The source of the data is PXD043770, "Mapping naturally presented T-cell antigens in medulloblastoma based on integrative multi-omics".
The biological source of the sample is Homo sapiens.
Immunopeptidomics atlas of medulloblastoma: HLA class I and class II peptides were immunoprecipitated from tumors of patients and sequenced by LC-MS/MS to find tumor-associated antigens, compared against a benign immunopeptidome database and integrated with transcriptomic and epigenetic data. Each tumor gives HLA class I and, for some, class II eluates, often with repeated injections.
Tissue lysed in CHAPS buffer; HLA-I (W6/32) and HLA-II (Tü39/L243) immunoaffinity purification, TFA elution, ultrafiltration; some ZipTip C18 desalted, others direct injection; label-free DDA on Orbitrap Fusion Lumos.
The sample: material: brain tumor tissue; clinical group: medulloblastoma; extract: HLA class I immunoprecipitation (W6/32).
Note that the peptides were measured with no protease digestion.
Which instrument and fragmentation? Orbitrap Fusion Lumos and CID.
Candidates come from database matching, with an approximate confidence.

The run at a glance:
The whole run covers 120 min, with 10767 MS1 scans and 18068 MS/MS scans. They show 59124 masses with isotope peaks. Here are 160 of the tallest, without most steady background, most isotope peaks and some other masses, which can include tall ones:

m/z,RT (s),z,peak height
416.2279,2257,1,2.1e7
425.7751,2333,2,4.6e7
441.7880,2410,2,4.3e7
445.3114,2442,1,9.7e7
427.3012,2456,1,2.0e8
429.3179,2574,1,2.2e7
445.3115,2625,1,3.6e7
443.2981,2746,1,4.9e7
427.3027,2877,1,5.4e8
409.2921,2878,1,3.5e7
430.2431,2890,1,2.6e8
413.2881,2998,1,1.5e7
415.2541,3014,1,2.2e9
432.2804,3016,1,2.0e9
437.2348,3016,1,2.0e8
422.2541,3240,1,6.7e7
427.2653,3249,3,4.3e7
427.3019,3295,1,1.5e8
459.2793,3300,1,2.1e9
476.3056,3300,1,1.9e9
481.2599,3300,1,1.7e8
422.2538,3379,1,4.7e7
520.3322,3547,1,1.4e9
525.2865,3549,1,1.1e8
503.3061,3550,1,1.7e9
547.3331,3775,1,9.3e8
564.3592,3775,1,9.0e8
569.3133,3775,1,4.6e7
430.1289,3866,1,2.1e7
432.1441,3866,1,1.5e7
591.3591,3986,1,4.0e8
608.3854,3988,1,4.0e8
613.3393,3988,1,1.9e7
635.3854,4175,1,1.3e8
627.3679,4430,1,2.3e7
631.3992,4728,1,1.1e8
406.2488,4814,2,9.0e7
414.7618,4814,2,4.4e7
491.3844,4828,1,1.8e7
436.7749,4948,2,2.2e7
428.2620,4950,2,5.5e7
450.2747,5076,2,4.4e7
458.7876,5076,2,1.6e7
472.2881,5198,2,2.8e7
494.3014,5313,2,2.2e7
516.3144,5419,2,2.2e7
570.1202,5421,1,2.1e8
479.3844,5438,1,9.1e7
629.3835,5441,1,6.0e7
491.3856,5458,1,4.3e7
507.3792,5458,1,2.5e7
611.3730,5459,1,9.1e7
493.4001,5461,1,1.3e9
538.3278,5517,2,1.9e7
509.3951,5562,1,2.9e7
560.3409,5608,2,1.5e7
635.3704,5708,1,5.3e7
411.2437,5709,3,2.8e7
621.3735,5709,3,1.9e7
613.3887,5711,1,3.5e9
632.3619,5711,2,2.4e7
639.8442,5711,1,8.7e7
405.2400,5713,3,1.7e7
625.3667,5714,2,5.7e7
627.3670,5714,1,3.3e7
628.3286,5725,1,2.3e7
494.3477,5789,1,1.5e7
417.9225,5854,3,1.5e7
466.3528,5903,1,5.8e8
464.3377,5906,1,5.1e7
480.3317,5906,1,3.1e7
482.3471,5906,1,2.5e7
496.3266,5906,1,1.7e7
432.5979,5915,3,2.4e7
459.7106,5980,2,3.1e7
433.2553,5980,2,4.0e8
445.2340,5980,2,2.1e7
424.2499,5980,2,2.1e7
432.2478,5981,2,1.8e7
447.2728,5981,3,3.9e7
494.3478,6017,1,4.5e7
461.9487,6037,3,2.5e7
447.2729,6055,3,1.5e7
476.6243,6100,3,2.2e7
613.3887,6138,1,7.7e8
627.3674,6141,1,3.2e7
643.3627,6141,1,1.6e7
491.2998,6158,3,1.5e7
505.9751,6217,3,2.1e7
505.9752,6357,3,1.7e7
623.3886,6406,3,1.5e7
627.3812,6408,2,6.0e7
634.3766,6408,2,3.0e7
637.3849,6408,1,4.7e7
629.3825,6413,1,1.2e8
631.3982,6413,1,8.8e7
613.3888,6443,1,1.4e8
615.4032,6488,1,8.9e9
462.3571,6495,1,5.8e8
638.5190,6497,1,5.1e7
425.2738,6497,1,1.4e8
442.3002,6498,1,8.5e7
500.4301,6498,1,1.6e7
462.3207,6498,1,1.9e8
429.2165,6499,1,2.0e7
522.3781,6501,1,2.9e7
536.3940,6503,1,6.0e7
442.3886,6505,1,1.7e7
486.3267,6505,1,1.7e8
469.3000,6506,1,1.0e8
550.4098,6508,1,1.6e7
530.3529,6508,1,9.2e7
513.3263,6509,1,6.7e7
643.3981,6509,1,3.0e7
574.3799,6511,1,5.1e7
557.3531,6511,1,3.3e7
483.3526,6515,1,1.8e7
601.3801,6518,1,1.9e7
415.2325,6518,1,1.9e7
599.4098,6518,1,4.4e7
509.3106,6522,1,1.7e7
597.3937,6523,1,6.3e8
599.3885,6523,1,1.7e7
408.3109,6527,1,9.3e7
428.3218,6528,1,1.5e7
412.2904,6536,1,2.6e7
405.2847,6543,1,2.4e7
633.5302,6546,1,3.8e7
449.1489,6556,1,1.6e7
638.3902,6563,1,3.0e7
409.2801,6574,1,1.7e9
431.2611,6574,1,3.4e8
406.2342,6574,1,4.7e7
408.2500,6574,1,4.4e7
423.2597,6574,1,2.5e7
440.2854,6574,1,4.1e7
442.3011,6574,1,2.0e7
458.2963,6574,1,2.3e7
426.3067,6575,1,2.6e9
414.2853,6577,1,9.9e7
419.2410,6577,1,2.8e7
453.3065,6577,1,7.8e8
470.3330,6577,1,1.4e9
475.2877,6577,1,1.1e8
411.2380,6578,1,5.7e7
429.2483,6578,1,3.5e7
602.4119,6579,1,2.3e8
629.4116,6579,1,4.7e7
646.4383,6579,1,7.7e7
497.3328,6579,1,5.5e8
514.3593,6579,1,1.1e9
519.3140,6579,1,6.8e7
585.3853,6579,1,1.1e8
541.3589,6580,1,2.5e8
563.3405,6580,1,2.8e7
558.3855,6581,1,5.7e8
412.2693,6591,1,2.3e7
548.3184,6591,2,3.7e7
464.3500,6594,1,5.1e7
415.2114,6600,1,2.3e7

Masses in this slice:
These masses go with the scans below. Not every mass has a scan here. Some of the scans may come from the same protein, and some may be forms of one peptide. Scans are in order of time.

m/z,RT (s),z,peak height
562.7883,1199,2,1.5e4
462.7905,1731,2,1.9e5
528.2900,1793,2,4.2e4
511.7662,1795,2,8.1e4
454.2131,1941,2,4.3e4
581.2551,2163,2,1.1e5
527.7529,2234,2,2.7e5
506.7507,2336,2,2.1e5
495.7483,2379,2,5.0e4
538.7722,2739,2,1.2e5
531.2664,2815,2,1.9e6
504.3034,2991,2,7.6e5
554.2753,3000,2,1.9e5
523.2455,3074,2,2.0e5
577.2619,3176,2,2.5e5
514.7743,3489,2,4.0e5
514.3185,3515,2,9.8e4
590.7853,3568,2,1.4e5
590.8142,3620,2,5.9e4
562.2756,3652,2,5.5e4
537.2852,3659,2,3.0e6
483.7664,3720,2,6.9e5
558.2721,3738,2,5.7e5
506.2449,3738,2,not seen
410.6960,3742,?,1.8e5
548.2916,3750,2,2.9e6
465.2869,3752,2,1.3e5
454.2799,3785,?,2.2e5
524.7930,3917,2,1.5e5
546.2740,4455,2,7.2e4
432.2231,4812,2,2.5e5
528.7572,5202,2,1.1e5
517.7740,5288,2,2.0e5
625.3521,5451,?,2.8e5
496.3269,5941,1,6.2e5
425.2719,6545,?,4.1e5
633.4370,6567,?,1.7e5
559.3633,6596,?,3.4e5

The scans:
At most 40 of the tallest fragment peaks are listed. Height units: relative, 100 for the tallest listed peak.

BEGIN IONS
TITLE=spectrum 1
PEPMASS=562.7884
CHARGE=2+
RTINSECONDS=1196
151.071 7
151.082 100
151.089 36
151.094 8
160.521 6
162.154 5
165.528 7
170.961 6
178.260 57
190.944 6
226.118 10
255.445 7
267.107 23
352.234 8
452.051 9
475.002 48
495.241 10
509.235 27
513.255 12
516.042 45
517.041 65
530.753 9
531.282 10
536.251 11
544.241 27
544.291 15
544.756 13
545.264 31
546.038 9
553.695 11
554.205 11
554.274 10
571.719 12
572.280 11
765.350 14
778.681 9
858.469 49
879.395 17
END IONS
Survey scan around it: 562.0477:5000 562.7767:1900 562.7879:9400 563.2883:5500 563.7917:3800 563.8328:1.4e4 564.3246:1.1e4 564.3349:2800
Putative IDs: {"HELEQQNKV": "99%"}
Protein: Neurofilament light polypeptide (NEFL, P07196)
Explained peaks: 267.107 [b2+], 495.241 [b8-H2O++], 509.235 [b4+], 554.274 [p-NH3++], 765.350 [b6+], 858.469 [y7+], 879.395 [b7+]

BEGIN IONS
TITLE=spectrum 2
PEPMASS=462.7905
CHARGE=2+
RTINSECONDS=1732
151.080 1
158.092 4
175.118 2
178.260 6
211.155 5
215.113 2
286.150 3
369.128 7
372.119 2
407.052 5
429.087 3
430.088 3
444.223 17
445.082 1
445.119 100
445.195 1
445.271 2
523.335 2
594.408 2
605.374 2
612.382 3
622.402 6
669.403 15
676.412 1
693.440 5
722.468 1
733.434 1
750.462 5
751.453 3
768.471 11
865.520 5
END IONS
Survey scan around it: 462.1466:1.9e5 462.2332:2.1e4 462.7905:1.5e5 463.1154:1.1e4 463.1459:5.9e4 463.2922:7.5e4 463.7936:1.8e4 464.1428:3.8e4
Putative IDs: {"RVGPLVAGR": "99%"}
Protein: Platelet glycoprotein Ib alpha chain (GP1BA, P07359)
Explained peaks: 158.092 [y1-NH3+], 175.118 [y1+], 215.113 [y2-NH3+], 286.150 [y3-NH3+], 523.335 [b5+], 594.408 [a6+], 605.374 [b6-NH3+], 612.382 [y6+], 622.402 [b6+], 669.403 [y7+], 676.412 [b7-NH3+], 693.440 [b7+], 722.468 [a8+], 733.434 [b8-NH3+], 750.462 [b8+], 768.471 [y8+]

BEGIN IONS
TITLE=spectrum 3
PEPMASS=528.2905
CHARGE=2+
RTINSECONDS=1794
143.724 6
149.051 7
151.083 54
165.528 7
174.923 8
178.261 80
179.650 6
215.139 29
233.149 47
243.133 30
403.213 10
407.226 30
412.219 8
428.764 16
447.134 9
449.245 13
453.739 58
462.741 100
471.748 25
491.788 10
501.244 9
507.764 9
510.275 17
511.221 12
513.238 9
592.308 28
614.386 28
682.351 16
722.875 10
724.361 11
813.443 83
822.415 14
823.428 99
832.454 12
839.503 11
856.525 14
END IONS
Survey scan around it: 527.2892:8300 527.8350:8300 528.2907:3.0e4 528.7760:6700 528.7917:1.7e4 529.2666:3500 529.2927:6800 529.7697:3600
Putative IDs: {"IESKHEVTI": "90%"}
Protein: Ubiquitin-conjugating enzyme E2 H (UBE2H, P62256)
Explained peaks: 215.139 [a2+], 233.149 [y2+], 243.133 [b2+], 403.213 [b7-H2O++], 407.226 [y7++], 412.219 [b7++], 453.739 [b8-H2O++], 462.741 [b8++], 471.748 [y8++], 724.361 [b6+], 813.443 [y7+], 823.428 [b7+]

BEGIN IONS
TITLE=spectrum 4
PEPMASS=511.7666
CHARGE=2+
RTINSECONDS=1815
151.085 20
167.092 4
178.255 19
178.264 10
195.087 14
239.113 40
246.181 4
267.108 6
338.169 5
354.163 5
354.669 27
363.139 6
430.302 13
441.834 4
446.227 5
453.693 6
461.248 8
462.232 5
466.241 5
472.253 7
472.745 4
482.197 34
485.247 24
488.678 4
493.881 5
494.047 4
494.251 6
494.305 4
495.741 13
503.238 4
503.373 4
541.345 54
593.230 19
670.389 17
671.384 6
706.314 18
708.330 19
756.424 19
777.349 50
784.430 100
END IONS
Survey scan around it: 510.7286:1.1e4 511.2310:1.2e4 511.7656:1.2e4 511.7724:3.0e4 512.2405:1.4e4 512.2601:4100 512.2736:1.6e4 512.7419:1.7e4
Putative IDs: {"HENPDLAKV": "99%"}
Protein: Nck-associated protein 1-like (NCKAP1L, P55160)
Explained peaks: 239.113 [a2+], 246.181 [y2+], 267.108 [b2+], 363.139 [b3-H2O+], 430.302 [y4+], 593.230 [b5+], 706.314 [b6+], 756.424 [y7+], 777.349 [b7+]
Another precursor seems to contribute: THNEPGVRL, charge 2, m/z 511.77; its peaks: 482.197 [b4+], 541.345 [y5+], 670.389 [y6+], 784.430 [y7+]

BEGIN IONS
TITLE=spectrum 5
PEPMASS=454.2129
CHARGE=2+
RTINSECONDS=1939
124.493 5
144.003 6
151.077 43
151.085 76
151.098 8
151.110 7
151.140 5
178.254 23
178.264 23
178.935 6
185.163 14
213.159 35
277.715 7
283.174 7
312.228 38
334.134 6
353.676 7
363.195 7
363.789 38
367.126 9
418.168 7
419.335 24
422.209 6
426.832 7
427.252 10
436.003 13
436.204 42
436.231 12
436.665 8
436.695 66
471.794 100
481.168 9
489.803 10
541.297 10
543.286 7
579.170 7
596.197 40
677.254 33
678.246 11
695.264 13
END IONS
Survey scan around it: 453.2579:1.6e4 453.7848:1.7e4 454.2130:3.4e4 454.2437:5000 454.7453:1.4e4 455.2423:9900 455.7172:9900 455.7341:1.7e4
Putative IDs: {"LVVDNGSGM[+15.9949]": "99%"}
Protein: Actin, cytoplasmic 1 (ACTB, P60709) (or a close relative)
Explained peaks: 185.163 [a2+], 213.159 [b2+], 312.228 [b3+], 367.126 [y4+], 427.252 [b4+], 481.168 [y5+], 541.297 [b5+], 579.170 [y6-NH3+], 596.197 [y6+], 677.254 [y7-H2O+], 678.246 [y7-NH3+], 695.264 [y7+]

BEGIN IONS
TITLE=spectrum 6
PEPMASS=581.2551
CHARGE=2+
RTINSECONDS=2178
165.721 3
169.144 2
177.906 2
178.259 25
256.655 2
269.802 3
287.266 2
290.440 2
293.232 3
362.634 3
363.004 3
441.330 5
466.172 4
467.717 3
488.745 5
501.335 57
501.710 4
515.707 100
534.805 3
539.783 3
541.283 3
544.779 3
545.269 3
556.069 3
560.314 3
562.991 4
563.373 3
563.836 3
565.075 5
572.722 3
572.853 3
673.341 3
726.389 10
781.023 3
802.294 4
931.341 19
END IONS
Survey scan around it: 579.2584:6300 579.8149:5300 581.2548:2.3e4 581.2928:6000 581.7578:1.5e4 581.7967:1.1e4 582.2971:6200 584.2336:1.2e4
Putative IDs: no reliable match

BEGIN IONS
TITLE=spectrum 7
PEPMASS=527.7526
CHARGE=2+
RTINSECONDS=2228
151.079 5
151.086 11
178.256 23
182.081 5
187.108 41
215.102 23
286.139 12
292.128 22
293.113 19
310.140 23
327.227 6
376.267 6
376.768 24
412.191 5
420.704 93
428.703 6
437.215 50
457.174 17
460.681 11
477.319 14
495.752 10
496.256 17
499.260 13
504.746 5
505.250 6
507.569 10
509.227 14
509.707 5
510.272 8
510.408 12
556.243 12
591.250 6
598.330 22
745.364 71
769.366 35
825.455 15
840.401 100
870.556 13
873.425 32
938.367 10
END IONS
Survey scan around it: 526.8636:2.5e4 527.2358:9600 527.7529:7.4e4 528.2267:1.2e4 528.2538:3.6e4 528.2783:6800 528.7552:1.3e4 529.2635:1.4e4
Putative IDs: {"DVAGRVM[+15.9949]QY": "99%"}
Protein: Phosphofurin acidic cluster sorting protein 1 (PACS1, Q6VY07)
Explained peaks: 182.081 [y1+], 187.108 [a2+], 215.102 [b2+], 286.139 [b3+], 292.128 [y2-H2O+], 293.113 [y2-NH3+], 310.140 [y2+], 412.191 [y7-NH3++], 420.704 [y7++], 428.703 [b8-NH3++], 437.215 [b8++], 457.174 [y3+], 495.752 [p-CH4SO++], 499.260 [b5+], 556.243 [y4+], 598.330 [b6+], 745.364 [b7+], 769.366 [y6+], 840.401 [y7+], 873.425 [b8+]

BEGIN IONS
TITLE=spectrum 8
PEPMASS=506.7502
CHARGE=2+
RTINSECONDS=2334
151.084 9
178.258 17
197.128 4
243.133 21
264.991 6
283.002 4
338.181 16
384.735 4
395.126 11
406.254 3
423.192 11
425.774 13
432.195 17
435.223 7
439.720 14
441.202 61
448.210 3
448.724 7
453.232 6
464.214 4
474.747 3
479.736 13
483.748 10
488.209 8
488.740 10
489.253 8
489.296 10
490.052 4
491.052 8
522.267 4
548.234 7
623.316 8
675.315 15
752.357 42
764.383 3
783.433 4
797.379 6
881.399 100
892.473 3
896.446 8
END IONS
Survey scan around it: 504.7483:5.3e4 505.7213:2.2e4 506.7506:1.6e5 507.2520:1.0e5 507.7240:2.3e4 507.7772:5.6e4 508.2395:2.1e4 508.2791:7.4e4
Putative IDs: {"THVPSTEEI": "99%"}
Protein: Pre-mRNA-splicing factor SYF2 (SYF2, O95926)
Explained peaks: 197.128 [VP internal], 243.133 [y2-H2O+], 338.181 [b3+], 432.195 [b8-H2O++], 441.202 [b8++], 522.267 [b5+], 623.316 [b6+], 675.315 [y6+], 752.357 [b7+], 881.399 [b8+]

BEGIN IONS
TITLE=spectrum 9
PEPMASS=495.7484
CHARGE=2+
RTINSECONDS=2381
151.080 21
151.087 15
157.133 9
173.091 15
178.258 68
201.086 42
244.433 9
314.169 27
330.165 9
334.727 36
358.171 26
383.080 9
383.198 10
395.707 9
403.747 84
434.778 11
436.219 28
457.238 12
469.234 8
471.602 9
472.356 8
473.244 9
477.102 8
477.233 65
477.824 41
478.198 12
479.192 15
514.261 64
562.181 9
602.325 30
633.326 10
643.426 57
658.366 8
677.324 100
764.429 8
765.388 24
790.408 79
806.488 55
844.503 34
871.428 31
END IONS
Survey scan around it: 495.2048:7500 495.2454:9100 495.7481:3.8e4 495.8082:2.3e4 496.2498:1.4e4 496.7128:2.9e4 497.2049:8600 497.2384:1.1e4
Putative IDs: {"AEIYGVTHT": "99%"}
Protein: Pre-mRNA-splicing factor SYF1 (XAB2, Q9HCS7)
Explained peaks: 173.091 [a2+], 201.086 [b2+], 314.169 [b3+], 358.171 [y3+], 395.707 [y7++], 436.219 [b8++], 457.238 [y4+], 477.233 [b4+], 514.261 [y5+], 633.326 [b6+], 677.324 [y6+], 790.408 [y7+], 871.428 [b8+]

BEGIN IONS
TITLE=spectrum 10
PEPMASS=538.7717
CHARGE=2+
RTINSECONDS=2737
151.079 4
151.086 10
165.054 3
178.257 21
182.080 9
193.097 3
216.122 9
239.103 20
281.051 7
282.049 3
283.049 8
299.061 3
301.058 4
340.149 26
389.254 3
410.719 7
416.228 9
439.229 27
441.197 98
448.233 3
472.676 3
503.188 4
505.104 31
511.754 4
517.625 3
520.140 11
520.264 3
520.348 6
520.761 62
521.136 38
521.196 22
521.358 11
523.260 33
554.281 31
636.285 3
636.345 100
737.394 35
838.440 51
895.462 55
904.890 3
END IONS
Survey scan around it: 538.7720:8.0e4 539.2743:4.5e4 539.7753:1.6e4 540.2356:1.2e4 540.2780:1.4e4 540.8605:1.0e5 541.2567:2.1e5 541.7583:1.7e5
Putative IDs: {"HTNGLITTGY": "98%"}
Protein: Actin-histidine N-methyltransferase (SETD3, Q86TU7)
Explained peaks: 182.080 [y1+], 239.103 [y2+], 340.149 [y3+], 410.719 [b8-H2O++], 439.229 [b9-H2O++], 441.197 [y4+], 448.233 [b9++], 523.260 [b5+], 554.281 [y5+], 636.345 [b6+], 737.394 [b7+], 838.440 [b8+], 895.462 [b9+]

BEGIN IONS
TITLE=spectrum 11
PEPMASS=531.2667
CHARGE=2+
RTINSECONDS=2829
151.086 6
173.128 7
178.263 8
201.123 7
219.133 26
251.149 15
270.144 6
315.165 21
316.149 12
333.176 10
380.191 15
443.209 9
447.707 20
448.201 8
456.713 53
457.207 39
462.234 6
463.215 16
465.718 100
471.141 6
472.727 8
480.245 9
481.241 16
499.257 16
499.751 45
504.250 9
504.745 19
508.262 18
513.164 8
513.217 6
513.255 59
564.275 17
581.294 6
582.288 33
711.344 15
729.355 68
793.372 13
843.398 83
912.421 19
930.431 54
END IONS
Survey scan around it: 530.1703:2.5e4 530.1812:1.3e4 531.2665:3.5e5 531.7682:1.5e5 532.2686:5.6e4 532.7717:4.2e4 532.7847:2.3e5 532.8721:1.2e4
Putative IDs: {"IHETTFNSI": "99%"}
Protein: Actin, cytoplasmic 1 (ACTB, P60709) (or a close relative)
Explained peaks: 201.123 [y2-H2O+], 219.133 [y2+], 251.149 [b2+], 315.165 [y3-H2O+], 316.149 [y3-NH3+], 333.176 [y3+], 380.191 [b3+], 456.713 [b8-H2O++], 457.207 [b8-NH3++], 462.234 [y4-H2O+], 463.215 [y4-NH3+], 465.718 [b8++], 480.245 [y4+], 481.241 [b4+], 564.275 [b5-H2O+], 581.294 [y5+], 582.288 [b5+], 711.344 [b6-H2O+], 729.355 [b6+], 793.372 [y7-H2O+], 843.398 [b7+], 912.421 [b8-H2O+], 930.431 [b8+]

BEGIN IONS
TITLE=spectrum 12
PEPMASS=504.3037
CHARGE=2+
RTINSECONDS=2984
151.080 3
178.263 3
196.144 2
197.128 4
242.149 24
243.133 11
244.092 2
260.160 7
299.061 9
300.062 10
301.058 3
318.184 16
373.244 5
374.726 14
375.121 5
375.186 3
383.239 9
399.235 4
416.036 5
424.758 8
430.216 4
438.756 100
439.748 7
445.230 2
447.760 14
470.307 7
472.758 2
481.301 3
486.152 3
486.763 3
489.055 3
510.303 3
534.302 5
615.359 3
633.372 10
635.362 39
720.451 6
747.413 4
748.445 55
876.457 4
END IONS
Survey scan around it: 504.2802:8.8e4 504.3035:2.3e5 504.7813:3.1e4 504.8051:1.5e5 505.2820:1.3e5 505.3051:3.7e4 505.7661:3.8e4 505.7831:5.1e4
Putative IDs: {"REIVHIQI": "99%"}
Protein: Tubulin beta-1 chain (TUBB1, Q9H4B7)
Explained peaks: 242.149 [y2-H2O+], 243.133 [y2-NH3+], 260.160 [y2+], 318.184 [b5++], 373.244 [y3+], 374.726 [b6++], 399.235 [b3+], 438.756 [b7++], 510.303 [y4+], 635.362 [b5+], 720.451 [a6+], 748.445 [b6+]
Another precursor seems to contribute: IHSPVVNEL, charge 2, m/z 504.28; its peaks: 375.186 [y3+], 534.302 [b5+], 633.372 [b6+], 747.413 [b7+], 876.457 [b8+]

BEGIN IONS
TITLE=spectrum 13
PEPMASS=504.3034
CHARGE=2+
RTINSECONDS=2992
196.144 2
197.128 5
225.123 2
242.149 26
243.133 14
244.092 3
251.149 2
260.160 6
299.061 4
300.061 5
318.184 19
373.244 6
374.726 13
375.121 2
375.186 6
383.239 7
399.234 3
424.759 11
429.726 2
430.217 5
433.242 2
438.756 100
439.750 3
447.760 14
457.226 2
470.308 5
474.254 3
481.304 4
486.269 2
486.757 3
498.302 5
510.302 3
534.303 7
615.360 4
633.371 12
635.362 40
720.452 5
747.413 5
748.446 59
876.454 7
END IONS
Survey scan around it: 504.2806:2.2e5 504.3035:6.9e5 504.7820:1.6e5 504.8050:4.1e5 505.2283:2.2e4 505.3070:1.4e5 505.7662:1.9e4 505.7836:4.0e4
The same precursor as scan 12 and at about the same time. Recurring here: that scan's b5+, b5++, b6+, b6++, b7++, y2+, y3+ and y4+.
Putative IDs: {"REIVHIQI": "99%"}
Protein: Tubulin beta-1 chain (TUBB1, Q9H4B7)
Explained peaks: 242.149 [y2-H2O+], 243.133 [y2-NH3+], 260.160 [y2+], 318.184 [b5++], 373.244 [y3+], 374.726 [b6++], 399.234 [b3+], 438.756 [b7++], 470.308 [a4+], 498.302 [b4+], 510.302 [y4+], 635.362 [b5+], 720.452 [a6+], 748.446 [b6+]
Another precursor seems to contribute: IHSPVVNEL, charge 2, m/z 504.28; its peaks: 251.149 [b2+], 375.186 [y3+], 474.254 [y4+], 534.303 [b5+], 633.371 [b6+], 747.413 [b7+], 876.454 [b8+]

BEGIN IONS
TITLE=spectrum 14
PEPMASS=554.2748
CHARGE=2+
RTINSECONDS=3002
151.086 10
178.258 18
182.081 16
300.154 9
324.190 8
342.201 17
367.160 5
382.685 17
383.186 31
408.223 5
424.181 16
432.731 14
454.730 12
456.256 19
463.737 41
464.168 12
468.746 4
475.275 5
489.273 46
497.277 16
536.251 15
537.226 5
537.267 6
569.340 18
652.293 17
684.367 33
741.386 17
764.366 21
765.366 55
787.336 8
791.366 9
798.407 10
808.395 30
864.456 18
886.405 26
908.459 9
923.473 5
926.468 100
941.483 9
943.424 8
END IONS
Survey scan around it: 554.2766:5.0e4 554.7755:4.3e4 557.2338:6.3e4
Putative IDs: {"DAIRIDGGQY": "99%"}
Protein: Titin (TTN, Q8WZ42)
Explained peaks: 182.081 [y1+], 300.154 [b3+], 367.160 [y3+], 424.181 [y4+], 454.730 [b9-H2O++], 456.256 [b4+], 463.737 [b9++], 569.340 [b5+], 652.293 [y6+], 684.367 [b6+], 741.386 [b7+], 791.366 [y7-NH3+], 798.407 [b8+], 808.395 [y7+], 908.459 [b9-H2O+], 926.468 [b9+]

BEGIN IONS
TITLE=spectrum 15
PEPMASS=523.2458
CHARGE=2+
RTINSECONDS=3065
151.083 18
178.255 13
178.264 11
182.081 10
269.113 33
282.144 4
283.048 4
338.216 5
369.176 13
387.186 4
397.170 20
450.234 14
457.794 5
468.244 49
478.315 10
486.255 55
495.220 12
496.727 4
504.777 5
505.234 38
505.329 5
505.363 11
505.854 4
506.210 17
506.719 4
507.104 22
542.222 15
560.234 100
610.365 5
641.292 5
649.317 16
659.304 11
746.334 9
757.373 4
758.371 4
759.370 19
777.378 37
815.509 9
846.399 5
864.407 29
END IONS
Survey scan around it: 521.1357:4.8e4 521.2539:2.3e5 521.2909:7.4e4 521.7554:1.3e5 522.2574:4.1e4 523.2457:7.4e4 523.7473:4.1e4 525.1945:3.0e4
Putative IDs: {"EVASVYQSY": "99%"}
Protein: Mitochondrial antiviral-signaling protein (MAVS, Q7Z434)
Explained peaks: 182.081 [y1+], 269.113 [y2+], 282.144 [b3-H2O+], 369.176 [b4-H2O+], 387.186 [b4+], 397.170 [y3+], 468.244 [b5-H2O+], 486.255 [b5+], 542.222 [y4-H2O+], 560.234 [y4+], 641.292 [y5-H2O+], 649.317 [b6+], 659.304 [y5+], 746.334 [y6+], 759.370 [b7-H2O+], 777.378 [b7+], 846.399 [b8-H2O+], 864.407 [b8+]

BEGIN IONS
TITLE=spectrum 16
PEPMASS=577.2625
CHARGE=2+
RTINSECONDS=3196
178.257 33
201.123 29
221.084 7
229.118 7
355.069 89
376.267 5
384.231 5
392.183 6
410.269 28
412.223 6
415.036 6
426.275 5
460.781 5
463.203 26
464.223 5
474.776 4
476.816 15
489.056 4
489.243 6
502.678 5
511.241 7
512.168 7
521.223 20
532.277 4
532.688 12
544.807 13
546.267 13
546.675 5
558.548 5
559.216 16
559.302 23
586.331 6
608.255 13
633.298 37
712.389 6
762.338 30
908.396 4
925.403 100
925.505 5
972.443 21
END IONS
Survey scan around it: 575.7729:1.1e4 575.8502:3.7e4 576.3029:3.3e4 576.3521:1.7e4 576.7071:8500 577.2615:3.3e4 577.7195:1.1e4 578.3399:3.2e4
Putative IDs: {"DIYESGGHLY": "99%"}
Protein: Calcium/calmodulin-dependent protein kinase type 1 (CAMK1, Q14012)
Explained peaks: 201.123 [a2+], 229.118 [b2+], 392.183 [b3+], 463.203 [y8++], 489.243 [y4+], 521.223 [b4+], 546.267 [y5+], 608.255 [b5+], 633.298 [y6+], 762.338 [y7+], 925.403 [y8+], 972.443 [b9+]

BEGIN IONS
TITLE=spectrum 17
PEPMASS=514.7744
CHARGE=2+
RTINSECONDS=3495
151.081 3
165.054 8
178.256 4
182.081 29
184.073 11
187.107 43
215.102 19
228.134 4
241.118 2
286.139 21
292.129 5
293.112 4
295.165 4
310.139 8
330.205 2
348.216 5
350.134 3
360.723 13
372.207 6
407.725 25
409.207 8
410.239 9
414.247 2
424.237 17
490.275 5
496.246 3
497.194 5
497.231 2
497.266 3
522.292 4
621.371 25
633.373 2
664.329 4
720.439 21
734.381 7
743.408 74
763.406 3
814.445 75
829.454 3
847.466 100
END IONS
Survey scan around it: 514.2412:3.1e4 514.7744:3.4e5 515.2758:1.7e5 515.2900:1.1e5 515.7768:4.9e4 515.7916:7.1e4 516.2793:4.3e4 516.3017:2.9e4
Putative IDs: {"DVAPTHILY": "99%"}
Protein: Polynucleotide 5'-hydroxyl-kinase NOL9 (NOL9, Q5SY16)
Explained peaks: 182.081 [y1+], 187.107 [a2+], 215.102 [b2+], 286.139 [b3+], 295.165 [y2+], 372.207 [y6++], 407.725 [y7++], 424.237 [b8++], 734.381 [b7+], 743.408 [y6+], 814.445 [y7+], 829.454 [b8-H2O+], 847.466 [b8+]

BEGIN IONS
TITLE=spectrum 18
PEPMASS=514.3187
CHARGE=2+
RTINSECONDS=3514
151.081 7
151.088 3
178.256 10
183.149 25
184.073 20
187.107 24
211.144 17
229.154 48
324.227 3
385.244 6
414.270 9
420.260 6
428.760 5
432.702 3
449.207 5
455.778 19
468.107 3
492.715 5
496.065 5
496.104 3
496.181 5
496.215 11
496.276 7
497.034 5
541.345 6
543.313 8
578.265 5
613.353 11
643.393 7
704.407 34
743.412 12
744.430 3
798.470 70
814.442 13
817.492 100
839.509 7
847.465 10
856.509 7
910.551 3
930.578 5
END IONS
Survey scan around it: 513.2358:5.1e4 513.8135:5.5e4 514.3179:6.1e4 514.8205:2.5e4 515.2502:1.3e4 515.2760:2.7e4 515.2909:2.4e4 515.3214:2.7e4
Putative IDs: {"PILYRPVAV": "99%"}
Protein: Pyruvate kinase PKM (PKM, P14618)
Explained peaks: 183.149 [a2+], 211.144 [b2+], 324.227 [b3+], 385.244 [y4+], 420.260 [b7++], 455.778 [b8++], 541.345 [y5+], 643.393 [b5+], 704.407 [y6+], 817.492 [y7+], 839.509 [b7+], 910.551 [b8+], 930.578 [y8+]

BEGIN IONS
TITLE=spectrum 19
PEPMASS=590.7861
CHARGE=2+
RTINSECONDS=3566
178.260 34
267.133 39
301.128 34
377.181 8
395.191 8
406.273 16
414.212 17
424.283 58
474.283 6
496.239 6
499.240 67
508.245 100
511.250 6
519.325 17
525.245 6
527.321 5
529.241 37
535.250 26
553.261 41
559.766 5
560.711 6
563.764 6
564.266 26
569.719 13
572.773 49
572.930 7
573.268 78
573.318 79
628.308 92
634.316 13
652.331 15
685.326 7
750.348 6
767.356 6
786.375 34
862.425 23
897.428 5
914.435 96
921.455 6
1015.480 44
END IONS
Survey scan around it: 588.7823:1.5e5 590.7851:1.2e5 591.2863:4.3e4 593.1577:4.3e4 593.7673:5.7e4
Putative IDs: {"YHIDVGTQTF": "99%"}
Protein: F-box only protein 30 (FBXO30, Q8TB52)
Explained peaks: 267.133 [y2+], 301.128 [b2+], 377.181 [y3-H2O+], 395.191 [y3+], 414.212 [b3+], 496.239 [y4+], 499.240 [b9-H2O++], 508.245 [b9++], 529.241 [b4+], 535.250 [y5-H2O+], 553.261 [y5+], 628.308 [b5+], 634.316 [y6-H2O+], 652.331 [y6+], 685.326 [b6+], 767.356 [y7+], 786.375 [b7+], 862.425 [y8-H2O+], 914.435 [b8+], 1015.480 [b9+]

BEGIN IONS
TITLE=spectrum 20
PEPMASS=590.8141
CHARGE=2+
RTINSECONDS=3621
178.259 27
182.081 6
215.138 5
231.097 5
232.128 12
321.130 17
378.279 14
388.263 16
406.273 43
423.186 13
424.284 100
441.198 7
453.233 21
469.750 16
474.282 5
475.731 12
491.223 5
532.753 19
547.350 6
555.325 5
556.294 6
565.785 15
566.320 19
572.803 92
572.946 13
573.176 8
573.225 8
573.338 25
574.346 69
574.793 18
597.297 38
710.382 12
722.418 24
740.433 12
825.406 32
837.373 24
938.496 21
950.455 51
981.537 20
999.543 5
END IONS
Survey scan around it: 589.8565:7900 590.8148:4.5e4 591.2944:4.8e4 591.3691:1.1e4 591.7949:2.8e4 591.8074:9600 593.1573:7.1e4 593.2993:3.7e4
Putative IDs: {"LEDILRTTGY": "80%", "ELDILRTTGY": "20%"}
Protein: 3'-5' RNA helicase YTHDC2 (YTHDC2, Q9H6S0), if the peptide is right
Explained peaks for the leading candidate: 182.081 [y1+], 215.138 [a2+], 423.186 [y4-H2O+], 441.198 [y4+], 453.233 [b4-H2O+], 469.750 [y8++], 566.320 [b5-H2O+], 597.297 [y5+], 710.382 [y6+], 722.418 [b6-H2O+], 740.433 [b6+], 938.496 [y8+], 981.537 [b9-H2O+], 999.543 [b9+]

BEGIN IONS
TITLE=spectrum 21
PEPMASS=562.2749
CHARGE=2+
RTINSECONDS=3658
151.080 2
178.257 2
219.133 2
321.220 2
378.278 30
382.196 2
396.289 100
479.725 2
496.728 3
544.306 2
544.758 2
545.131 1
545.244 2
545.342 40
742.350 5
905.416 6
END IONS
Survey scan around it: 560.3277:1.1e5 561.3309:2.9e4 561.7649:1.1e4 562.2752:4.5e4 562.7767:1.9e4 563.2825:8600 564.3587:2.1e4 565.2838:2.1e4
Putative IDs: {"YHDINVYSL": "85%"}
Protein: CCR4-NOT transcription complex subunit 1 (CNOT1, A5YKK6)
Explained peaks: 219.133 [y2+], 382.196 [y3+], 496.728 [b8++], 742.350 [b6+], 905.416 [b7+]

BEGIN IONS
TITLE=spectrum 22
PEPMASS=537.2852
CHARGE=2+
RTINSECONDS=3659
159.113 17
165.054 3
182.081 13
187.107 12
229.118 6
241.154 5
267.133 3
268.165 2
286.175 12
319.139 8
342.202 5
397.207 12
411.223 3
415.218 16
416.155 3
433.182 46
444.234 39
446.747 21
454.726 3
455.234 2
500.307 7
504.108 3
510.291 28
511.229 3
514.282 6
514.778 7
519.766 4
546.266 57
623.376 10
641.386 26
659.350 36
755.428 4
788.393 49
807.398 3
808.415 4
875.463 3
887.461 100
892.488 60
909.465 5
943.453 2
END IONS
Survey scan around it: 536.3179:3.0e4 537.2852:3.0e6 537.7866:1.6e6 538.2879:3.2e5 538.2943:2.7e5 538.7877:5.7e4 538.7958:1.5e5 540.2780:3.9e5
Putative IDs: {"SVVELINHY": "99%"}
Protein: Phosphatidylinositol 3-kinase regulatory subunit alpha (PIK3R1, P27986) (or a close relative)
Explained peaks: 159.113 [a2+], 182.081 [y1+], 187.107 [b2+], 229.118 [VE internal], 268.165 [b3-H2O+], 286.175 [b3+], 319.139 [y2+], 342.202 [VEL internal], 397.207 [b4-H2O+], 415.218 [b4+], 416.155 [y3-NH3+], 433.182 [y3+], 444.234 [y7++], 446.747 [b8++], 510.291 [b5-H2O+], 546.266 [y4+], 623.376 [b6-H2O+], 641.386 [b6+], 659.350 [y5+], 755.428 [b7+], 788.393 [y6+], 875.463 [b8-NH3+], 887.461 [y7+], 892.488 [b8+]

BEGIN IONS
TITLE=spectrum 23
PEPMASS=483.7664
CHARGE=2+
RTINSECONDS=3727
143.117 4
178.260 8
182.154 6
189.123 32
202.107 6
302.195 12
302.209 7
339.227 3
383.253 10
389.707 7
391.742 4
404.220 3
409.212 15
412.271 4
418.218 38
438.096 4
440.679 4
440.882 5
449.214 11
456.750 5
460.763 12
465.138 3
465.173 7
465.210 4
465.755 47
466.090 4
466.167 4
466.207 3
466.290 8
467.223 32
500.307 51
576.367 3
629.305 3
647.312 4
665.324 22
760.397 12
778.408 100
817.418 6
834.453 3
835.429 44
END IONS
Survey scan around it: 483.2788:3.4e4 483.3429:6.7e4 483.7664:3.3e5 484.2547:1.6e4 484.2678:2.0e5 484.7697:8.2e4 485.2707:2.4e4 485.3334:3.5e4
Putative IDs: {"EHSLPTLGL": "99%"}
Protein: Endothelin-converting enzyme 1 (ECE1, P42892)
Explained peaks: 189.123 [y2+], 302.209 [y3+], 389.707 [b7++], 409.212 [b8-H2O++], 418.218 [b8++], 449.214 [b4-H2O+], 467.223 [b4+], 500.307 [y5+], 647.312 [b6-H2O+], 665.324 [b6+], 760.397 [b7-H2O+], 778.408 [b7+], 817.418 [b8-H2O+], 835.429 [b8+]

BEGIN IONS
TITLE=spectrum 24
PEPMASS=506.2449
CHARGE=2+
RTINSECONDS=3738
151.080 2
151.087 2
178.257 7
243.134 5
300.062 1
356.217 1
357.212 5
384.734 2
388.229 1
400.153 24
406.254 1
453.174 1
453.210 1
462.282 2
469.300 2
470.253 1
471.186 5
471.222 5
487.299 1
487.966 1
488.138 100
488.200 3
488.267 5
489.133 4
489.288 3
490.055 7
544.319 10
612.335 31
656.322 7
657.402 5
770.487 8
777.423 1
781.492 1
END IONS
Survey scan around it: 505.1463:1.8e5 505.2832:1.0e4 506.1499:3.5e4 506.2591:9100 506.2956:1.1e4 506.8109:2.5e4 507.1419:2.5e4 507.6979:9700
Putative IDs: no confident match

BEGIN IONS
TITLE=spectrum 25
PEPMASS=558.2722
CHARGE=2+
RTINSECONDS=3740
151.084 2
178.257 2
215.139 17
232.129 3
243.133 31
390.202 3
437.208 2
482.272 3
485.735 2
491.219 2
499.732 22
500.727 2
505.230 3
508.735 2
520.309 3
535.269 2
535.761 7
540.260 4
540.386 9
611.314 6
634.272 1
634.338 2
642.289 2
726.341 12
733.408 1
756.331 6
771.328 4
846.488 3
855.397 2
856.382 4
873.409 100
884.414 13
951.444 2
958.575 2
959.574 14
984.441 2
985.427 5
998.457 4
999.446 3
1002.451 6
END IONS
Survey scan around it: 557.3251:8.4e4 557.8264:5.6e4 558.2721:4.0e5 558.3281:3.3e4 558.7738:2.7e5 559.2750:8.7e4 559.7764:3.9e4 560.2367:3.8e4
Putative IDs: {"IEFDEHINV": "99%"}
Protein: Fermitin family homolog 3 (FERMT3, Q86UX7)
Explained peaks: 215.139 [a2+], 232.129 [y2+], 243.133 [b2+], 390.202 [b3+], 437.208 [y7++], 482.272 [y4+], 491.219 [b8-NH3++], 499.732 [b8++], 505.230 [b4+], 611.314 [y5+], 634.272 [b5+], 726.341 [y6+], 771.328 [b6+], 855.397 [y7-H2O+], 856.382 [y7-NH3+], 873.409 [y7+], 884.414 [b7+], 984.441 [y8-H2O+], 985.427 [y8-NH3+], 998.457 [b8+], 1002.451 [y8+]

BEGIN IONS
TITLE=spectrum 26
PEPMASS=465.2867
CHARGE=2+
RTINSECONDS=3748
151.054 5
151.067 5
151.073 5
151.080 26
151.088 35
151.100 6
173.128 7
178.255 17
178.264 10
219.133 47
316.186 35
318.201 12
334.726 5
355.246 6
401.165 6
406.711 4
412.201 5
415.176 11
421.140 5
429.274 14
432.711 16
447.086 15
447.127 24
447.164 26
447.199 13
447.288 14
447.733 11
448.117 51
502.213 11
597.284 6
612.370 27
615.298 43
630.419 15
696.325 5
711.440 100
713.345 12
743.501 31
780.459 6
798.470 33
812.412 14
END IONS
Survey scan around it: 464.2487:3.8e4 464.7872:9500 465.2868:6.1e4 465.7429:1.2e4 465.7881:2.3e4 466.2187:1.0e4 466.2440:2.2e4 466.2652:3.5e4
Putative IDs: {"GEIKIAVSI": "99%"}
Protein: Constitutive coactivator of PPAR-gamma-like protein 1 (FAM120A, Q9NZB2)
Explained peaks: 219.133 [y2+], 318.201 [y3+], 612.370 [b6+], 630.419 [y6+], 711.440 [b7+], 743.501 [y7+], 780.459 [b8-H2O+], 798.470 [b8+]

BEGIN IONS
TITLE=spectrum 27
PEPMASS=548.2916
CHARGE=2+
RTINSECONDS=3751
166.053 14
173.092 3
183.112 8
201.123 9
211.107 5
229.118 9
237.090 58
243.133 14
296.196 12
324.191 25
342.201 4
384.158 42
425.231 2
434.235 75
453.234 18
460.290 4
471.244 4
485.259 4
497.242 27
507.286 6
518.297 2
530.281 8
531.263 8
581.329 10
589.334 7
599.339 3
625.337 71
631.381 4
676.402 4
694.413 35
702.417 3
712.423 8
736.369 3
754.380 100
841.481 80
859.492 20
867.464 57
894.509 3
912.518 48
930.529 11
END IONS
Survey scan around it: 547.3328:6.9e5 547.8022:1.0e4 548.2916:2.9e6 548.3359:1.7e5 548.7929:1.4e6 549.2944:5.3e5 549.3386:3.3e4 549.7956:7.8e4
Putative IDs: {"EVIEKLFAM[+15.9949]": "99%"}
Protein: Endothelial PAS domain-containing protein 1 (EPAS1, Q99814)
Explained peaks: 166.053 [y1+], 173.092 [y2-CH4SO+], 201.123 [a2+], 211.107 [b2-H2O+], 229.118 [b2+], 237.090 [y2+], 243.133 [IE internal], 324.191 [b3-H2O+], 342.201 [b3+], 384.158 [y3+], 425.231 [y7-H2O++], 434.235 [y7++], 453.234 [b4-H2O+], 460.290 [KLFA internal], 471.244 [b4+], 497.242 [y4+], 518.297 [EKLF internal], 581.329 [b5-H2O+], 599.339 [b5+], 625.337 [y5+], 694.413 [b6-H2O+], 712.423 [b6+], 736.369 [y6-H2O+], 754.380 [y6+], 841.481 [b7-H2O+], 859.492 [b7+], 867.464 [y7+], 912.518 [b8-H2O+], 930.529 [b8+]

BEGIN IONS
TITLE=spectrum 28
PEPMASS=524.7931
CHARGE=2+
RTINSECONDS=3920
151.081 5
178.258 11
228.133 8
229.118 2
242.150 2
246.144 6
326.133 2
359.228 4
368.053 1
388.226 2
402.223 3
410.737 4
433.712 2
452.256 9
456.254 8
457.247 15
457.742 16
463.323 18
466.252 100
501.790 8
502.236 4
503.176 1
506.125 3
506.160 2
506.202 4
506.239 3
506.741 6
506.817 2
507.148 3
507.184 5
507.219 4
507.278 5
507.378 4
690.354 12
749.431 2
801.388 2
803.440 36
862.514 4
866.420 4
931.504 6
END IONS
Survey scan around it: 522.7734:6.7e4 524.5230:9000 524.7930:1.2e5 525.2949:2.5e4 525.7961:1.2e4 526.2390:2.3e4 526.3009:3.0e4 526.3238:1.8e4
Putative IDs: {"GELRSFLQV": "99%"}
Protein: Focal adhesion kinase 1 (PTK2, Q05397)
Explained peaks: 228.133 [y2-H2O+], 229.118 [y2-NH3+], 242.150 [LQ internal], 246.144 [y2+], 359.228 [y3+], 402.223 [b7++], 456.254 [b4+], 457.247 [b8-H2O++], 457.742 [b8-NH3++], 466.252 [b8++], 690.354 [b6+], 749.431 [y6+], 803.440 [b7+], 862.514 [y7+], 931.504 [b8+]

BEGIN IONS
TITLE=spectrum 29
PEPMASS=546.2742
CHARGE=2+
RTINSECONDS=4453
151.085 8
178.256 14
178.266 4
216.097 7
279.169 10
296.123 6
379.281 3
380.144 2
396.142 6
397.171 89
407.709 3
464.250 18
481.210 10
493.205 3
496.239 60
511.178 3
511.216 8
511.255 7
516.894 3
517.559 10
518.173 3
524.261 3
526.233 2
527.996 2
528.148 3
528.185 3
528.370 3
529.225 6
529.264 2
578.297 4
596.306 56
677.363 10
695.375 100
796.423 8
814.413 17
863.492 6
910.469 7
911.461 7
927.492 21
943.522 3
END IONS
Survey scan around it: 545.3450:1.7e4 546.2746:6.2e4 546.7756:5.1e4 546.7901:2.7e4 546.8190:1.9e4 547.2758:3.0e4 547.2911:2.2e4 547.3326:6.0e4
Putative IDs: {"YATFIVTNY": "99%"}
Protein: NmrA-like family domain-containing protein 1 (NMRAL1, Q9HBL8)
Explained peaks: 216.097 [TN internal], 296.123 [y2+], 380.144 [y3-NH3+], 397.171 [y3+], 496.239 [y4+], 578.297 [b5-H2O+], 596.306 [b5+], 677.363 [b6-H2O+], 695.375 [b6+], 796.423 [b7+], 910.469 [b8+]

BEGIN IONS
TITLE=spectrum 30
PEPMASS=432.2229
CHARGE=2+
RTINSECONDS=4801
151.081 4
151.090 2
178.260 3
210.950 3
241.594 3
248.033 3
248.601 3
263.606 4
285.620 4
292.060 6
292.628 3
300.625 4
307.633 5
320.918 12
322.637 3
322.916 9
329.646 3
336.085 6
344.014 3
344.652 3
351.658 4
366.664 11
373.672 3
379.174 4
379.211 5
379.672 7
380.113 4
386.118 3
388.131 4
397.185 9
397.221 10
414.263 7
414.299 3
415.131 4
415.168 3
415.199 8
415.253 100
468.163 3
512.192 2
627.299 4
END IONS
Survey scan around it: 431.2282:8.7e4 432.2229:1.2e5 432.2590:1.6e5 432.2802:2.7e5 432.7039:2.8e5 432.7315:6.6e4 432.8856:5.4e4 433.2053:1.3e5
Putative IDs: unassigned

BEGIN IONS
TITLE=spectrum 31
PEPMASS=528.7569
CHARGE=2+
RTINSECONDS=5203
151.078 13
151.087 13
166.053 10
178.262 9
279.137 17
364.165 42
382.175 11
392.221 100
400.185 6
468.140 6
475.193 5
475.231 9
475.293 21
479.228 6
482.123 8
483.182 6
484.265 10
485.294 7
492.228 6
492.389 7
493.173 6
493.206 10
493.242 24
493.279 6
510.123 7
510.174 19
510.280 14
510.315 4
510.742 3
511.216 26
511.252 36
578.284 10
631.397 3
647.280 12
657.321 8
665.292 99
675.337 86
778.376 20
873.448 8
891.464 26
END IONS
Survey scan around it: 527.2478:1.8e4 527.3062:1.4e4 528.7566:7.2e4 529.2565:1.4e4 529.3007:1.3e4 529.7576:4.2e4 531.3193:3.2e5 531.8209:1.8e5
Putative IDs: {"FSFPGELLM[+15.9949]": "99%"}
Protein: Excitatory amino acid transporter 1 (SLC1A3, P43003) (or a close relative)
Explained peaks: 166.053 [y1+], 279.137 [y2+], 364.165 [b3-H2O+], 382.175 [b3+], 392.221 [y3+], 479.228 [b4+], 578.284 [y5+], 647.280 [b6-H2O+], 657.321 [y6-H2O+], 665.292 [b6+], 675.337 [y6+], 778.376 [b7+], 873.448 [b8-H2O+], 891.464 [b8+]

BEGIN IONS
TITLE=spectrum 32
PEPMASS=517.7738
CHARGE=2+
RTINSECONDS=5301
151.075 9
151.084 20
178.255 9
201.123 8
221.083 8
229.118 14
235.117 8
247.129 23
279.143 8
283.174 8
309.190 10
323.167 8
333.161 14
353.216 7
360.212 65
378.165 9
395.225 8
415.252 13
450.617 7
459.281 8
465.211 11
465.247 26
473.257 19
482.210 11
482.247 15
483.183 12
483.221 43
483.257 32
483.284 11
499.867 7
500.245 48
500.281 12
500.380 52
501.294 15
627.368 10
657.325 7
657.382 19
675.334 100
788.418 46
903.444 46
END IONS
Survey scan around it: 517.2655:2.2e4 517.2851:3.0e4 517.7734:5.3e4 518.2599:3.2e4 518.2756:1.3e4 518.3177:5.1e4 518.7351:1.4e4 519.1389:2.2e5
Putative IDs: {"TEFPTVLDI": "99%"}
Protein: Histone acetyltransferase type B catalytic subunit (HAT1, O14929)
Explained peaks: 201.123 [TV internal], 229.118 [y2-H2O+], 247.129 [y2+], 360.212 [y3+], 378.165 [b3+], 459.281 [y4+], 657.325 [b6-H2O+], 657.382 [y6+], 675.334 [b6+], 788.418 [b7+], 903.444 [b8+]

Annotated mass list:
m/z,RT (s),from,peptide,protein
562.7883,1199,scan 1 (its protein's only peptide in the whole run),HELEQQNKV,NEFL (rests on one peptide)
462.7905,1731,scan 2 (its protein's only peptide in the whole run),RVGPLVAGR,GP1BA (rests on one peptide)
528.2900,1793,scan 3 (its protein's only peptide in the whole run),IESKHEVTI,UBE2H (rests on one peptide)
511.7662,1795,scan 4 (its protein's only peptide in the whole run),HENPDLAKV,NCKAP1L (rests on one peptide)
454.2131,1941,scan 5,LVVDNGSGM[+15.9949],ACTB (or a close relative)
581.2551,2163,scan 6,unknown,-
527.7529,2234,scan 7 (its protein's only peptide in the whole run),DVAGRVM[+15.9949]QY,PACS1 (rests on one peptide)
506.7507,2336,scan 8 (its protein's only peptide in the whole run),THVPSTEEI,SYF2 (rests on one peptide)
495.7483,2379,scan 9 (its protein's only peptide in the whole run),AEIYGVTHT,XAB2 (rests on one peptide)
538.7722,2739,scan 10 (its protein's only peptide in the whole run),HTNGLITTGY,SETD3 (rests on one peptide)
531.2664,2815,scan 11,IHETTFNSI,ACTB (or a close relative)
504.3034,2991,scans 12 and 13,REIVHIQI,TUBB1
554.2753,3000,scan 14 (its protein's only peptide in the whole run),DAIRIDGGQY,TTN (rests on one peptide)
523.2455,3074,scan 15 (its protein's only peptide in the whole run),EVASVYQSY,MAVS (rests on one peptide)
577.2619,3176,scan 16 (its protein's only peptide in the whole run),DIYESGGHLY,CAMK1 (rests on one peptide)
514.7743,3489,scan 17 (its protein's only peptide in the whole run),DVAPTHILY,NOL9 (rests on one peptide)
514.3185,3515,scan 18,PILYRPVAV,PKM
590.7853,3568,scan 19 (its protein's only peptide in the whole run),YHIDVGTQTF,FBXO30 (rests on one peptide)
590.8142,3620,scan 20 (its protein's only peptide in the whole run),LEDILRTTGY (uncertain),"YTHDC2, if the peptide is right (rests on one peptide)"
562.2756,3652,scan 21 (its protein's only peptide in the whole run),YHDINVYSL,CNOT1 (rests on one peptide)
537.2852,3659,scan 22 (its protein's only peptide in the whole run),SVVELINHY,PIK3R1 (or a close relative) (rests on one peptide)
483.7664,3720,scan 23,EHSLPTLGL,ECE1
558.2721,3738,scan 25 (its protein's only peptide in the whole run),IEFDEHINV,FERMT3 (rests on one peptide)
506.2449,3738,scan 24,unknown,-
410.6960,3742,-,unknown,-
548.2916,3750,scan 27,EVIEKLFAM[+15.9949],EPAS1
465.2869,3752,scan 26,GEIKIAVSI,FAM120A
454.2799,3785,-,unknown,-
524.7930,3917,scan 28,GELRSFLQV,PTK2
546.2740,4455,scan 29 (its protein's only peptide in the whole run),YATFIVTNY,NMRAL1 (rests on one peptide)
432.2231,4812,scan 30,unknown,-
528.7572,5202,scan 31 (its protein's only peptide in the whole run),FSFPGELLM[+15.9949],SLC1A3 (or a close relative) (rests on one peptide)
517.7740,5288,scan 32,TEFPTVLDI,HAT1
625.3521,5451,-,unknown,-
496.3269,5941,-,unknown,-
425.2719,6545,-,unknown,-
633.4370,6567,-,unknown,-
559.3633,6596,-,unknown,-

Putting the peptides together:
- Scans 5 and 11: 2 peptides of Actin, cytoplasmic 1 (ACTB, P60709). These scans cover residues 8-16 and 274-282 of its 375 residues. Each could also come from a close relative.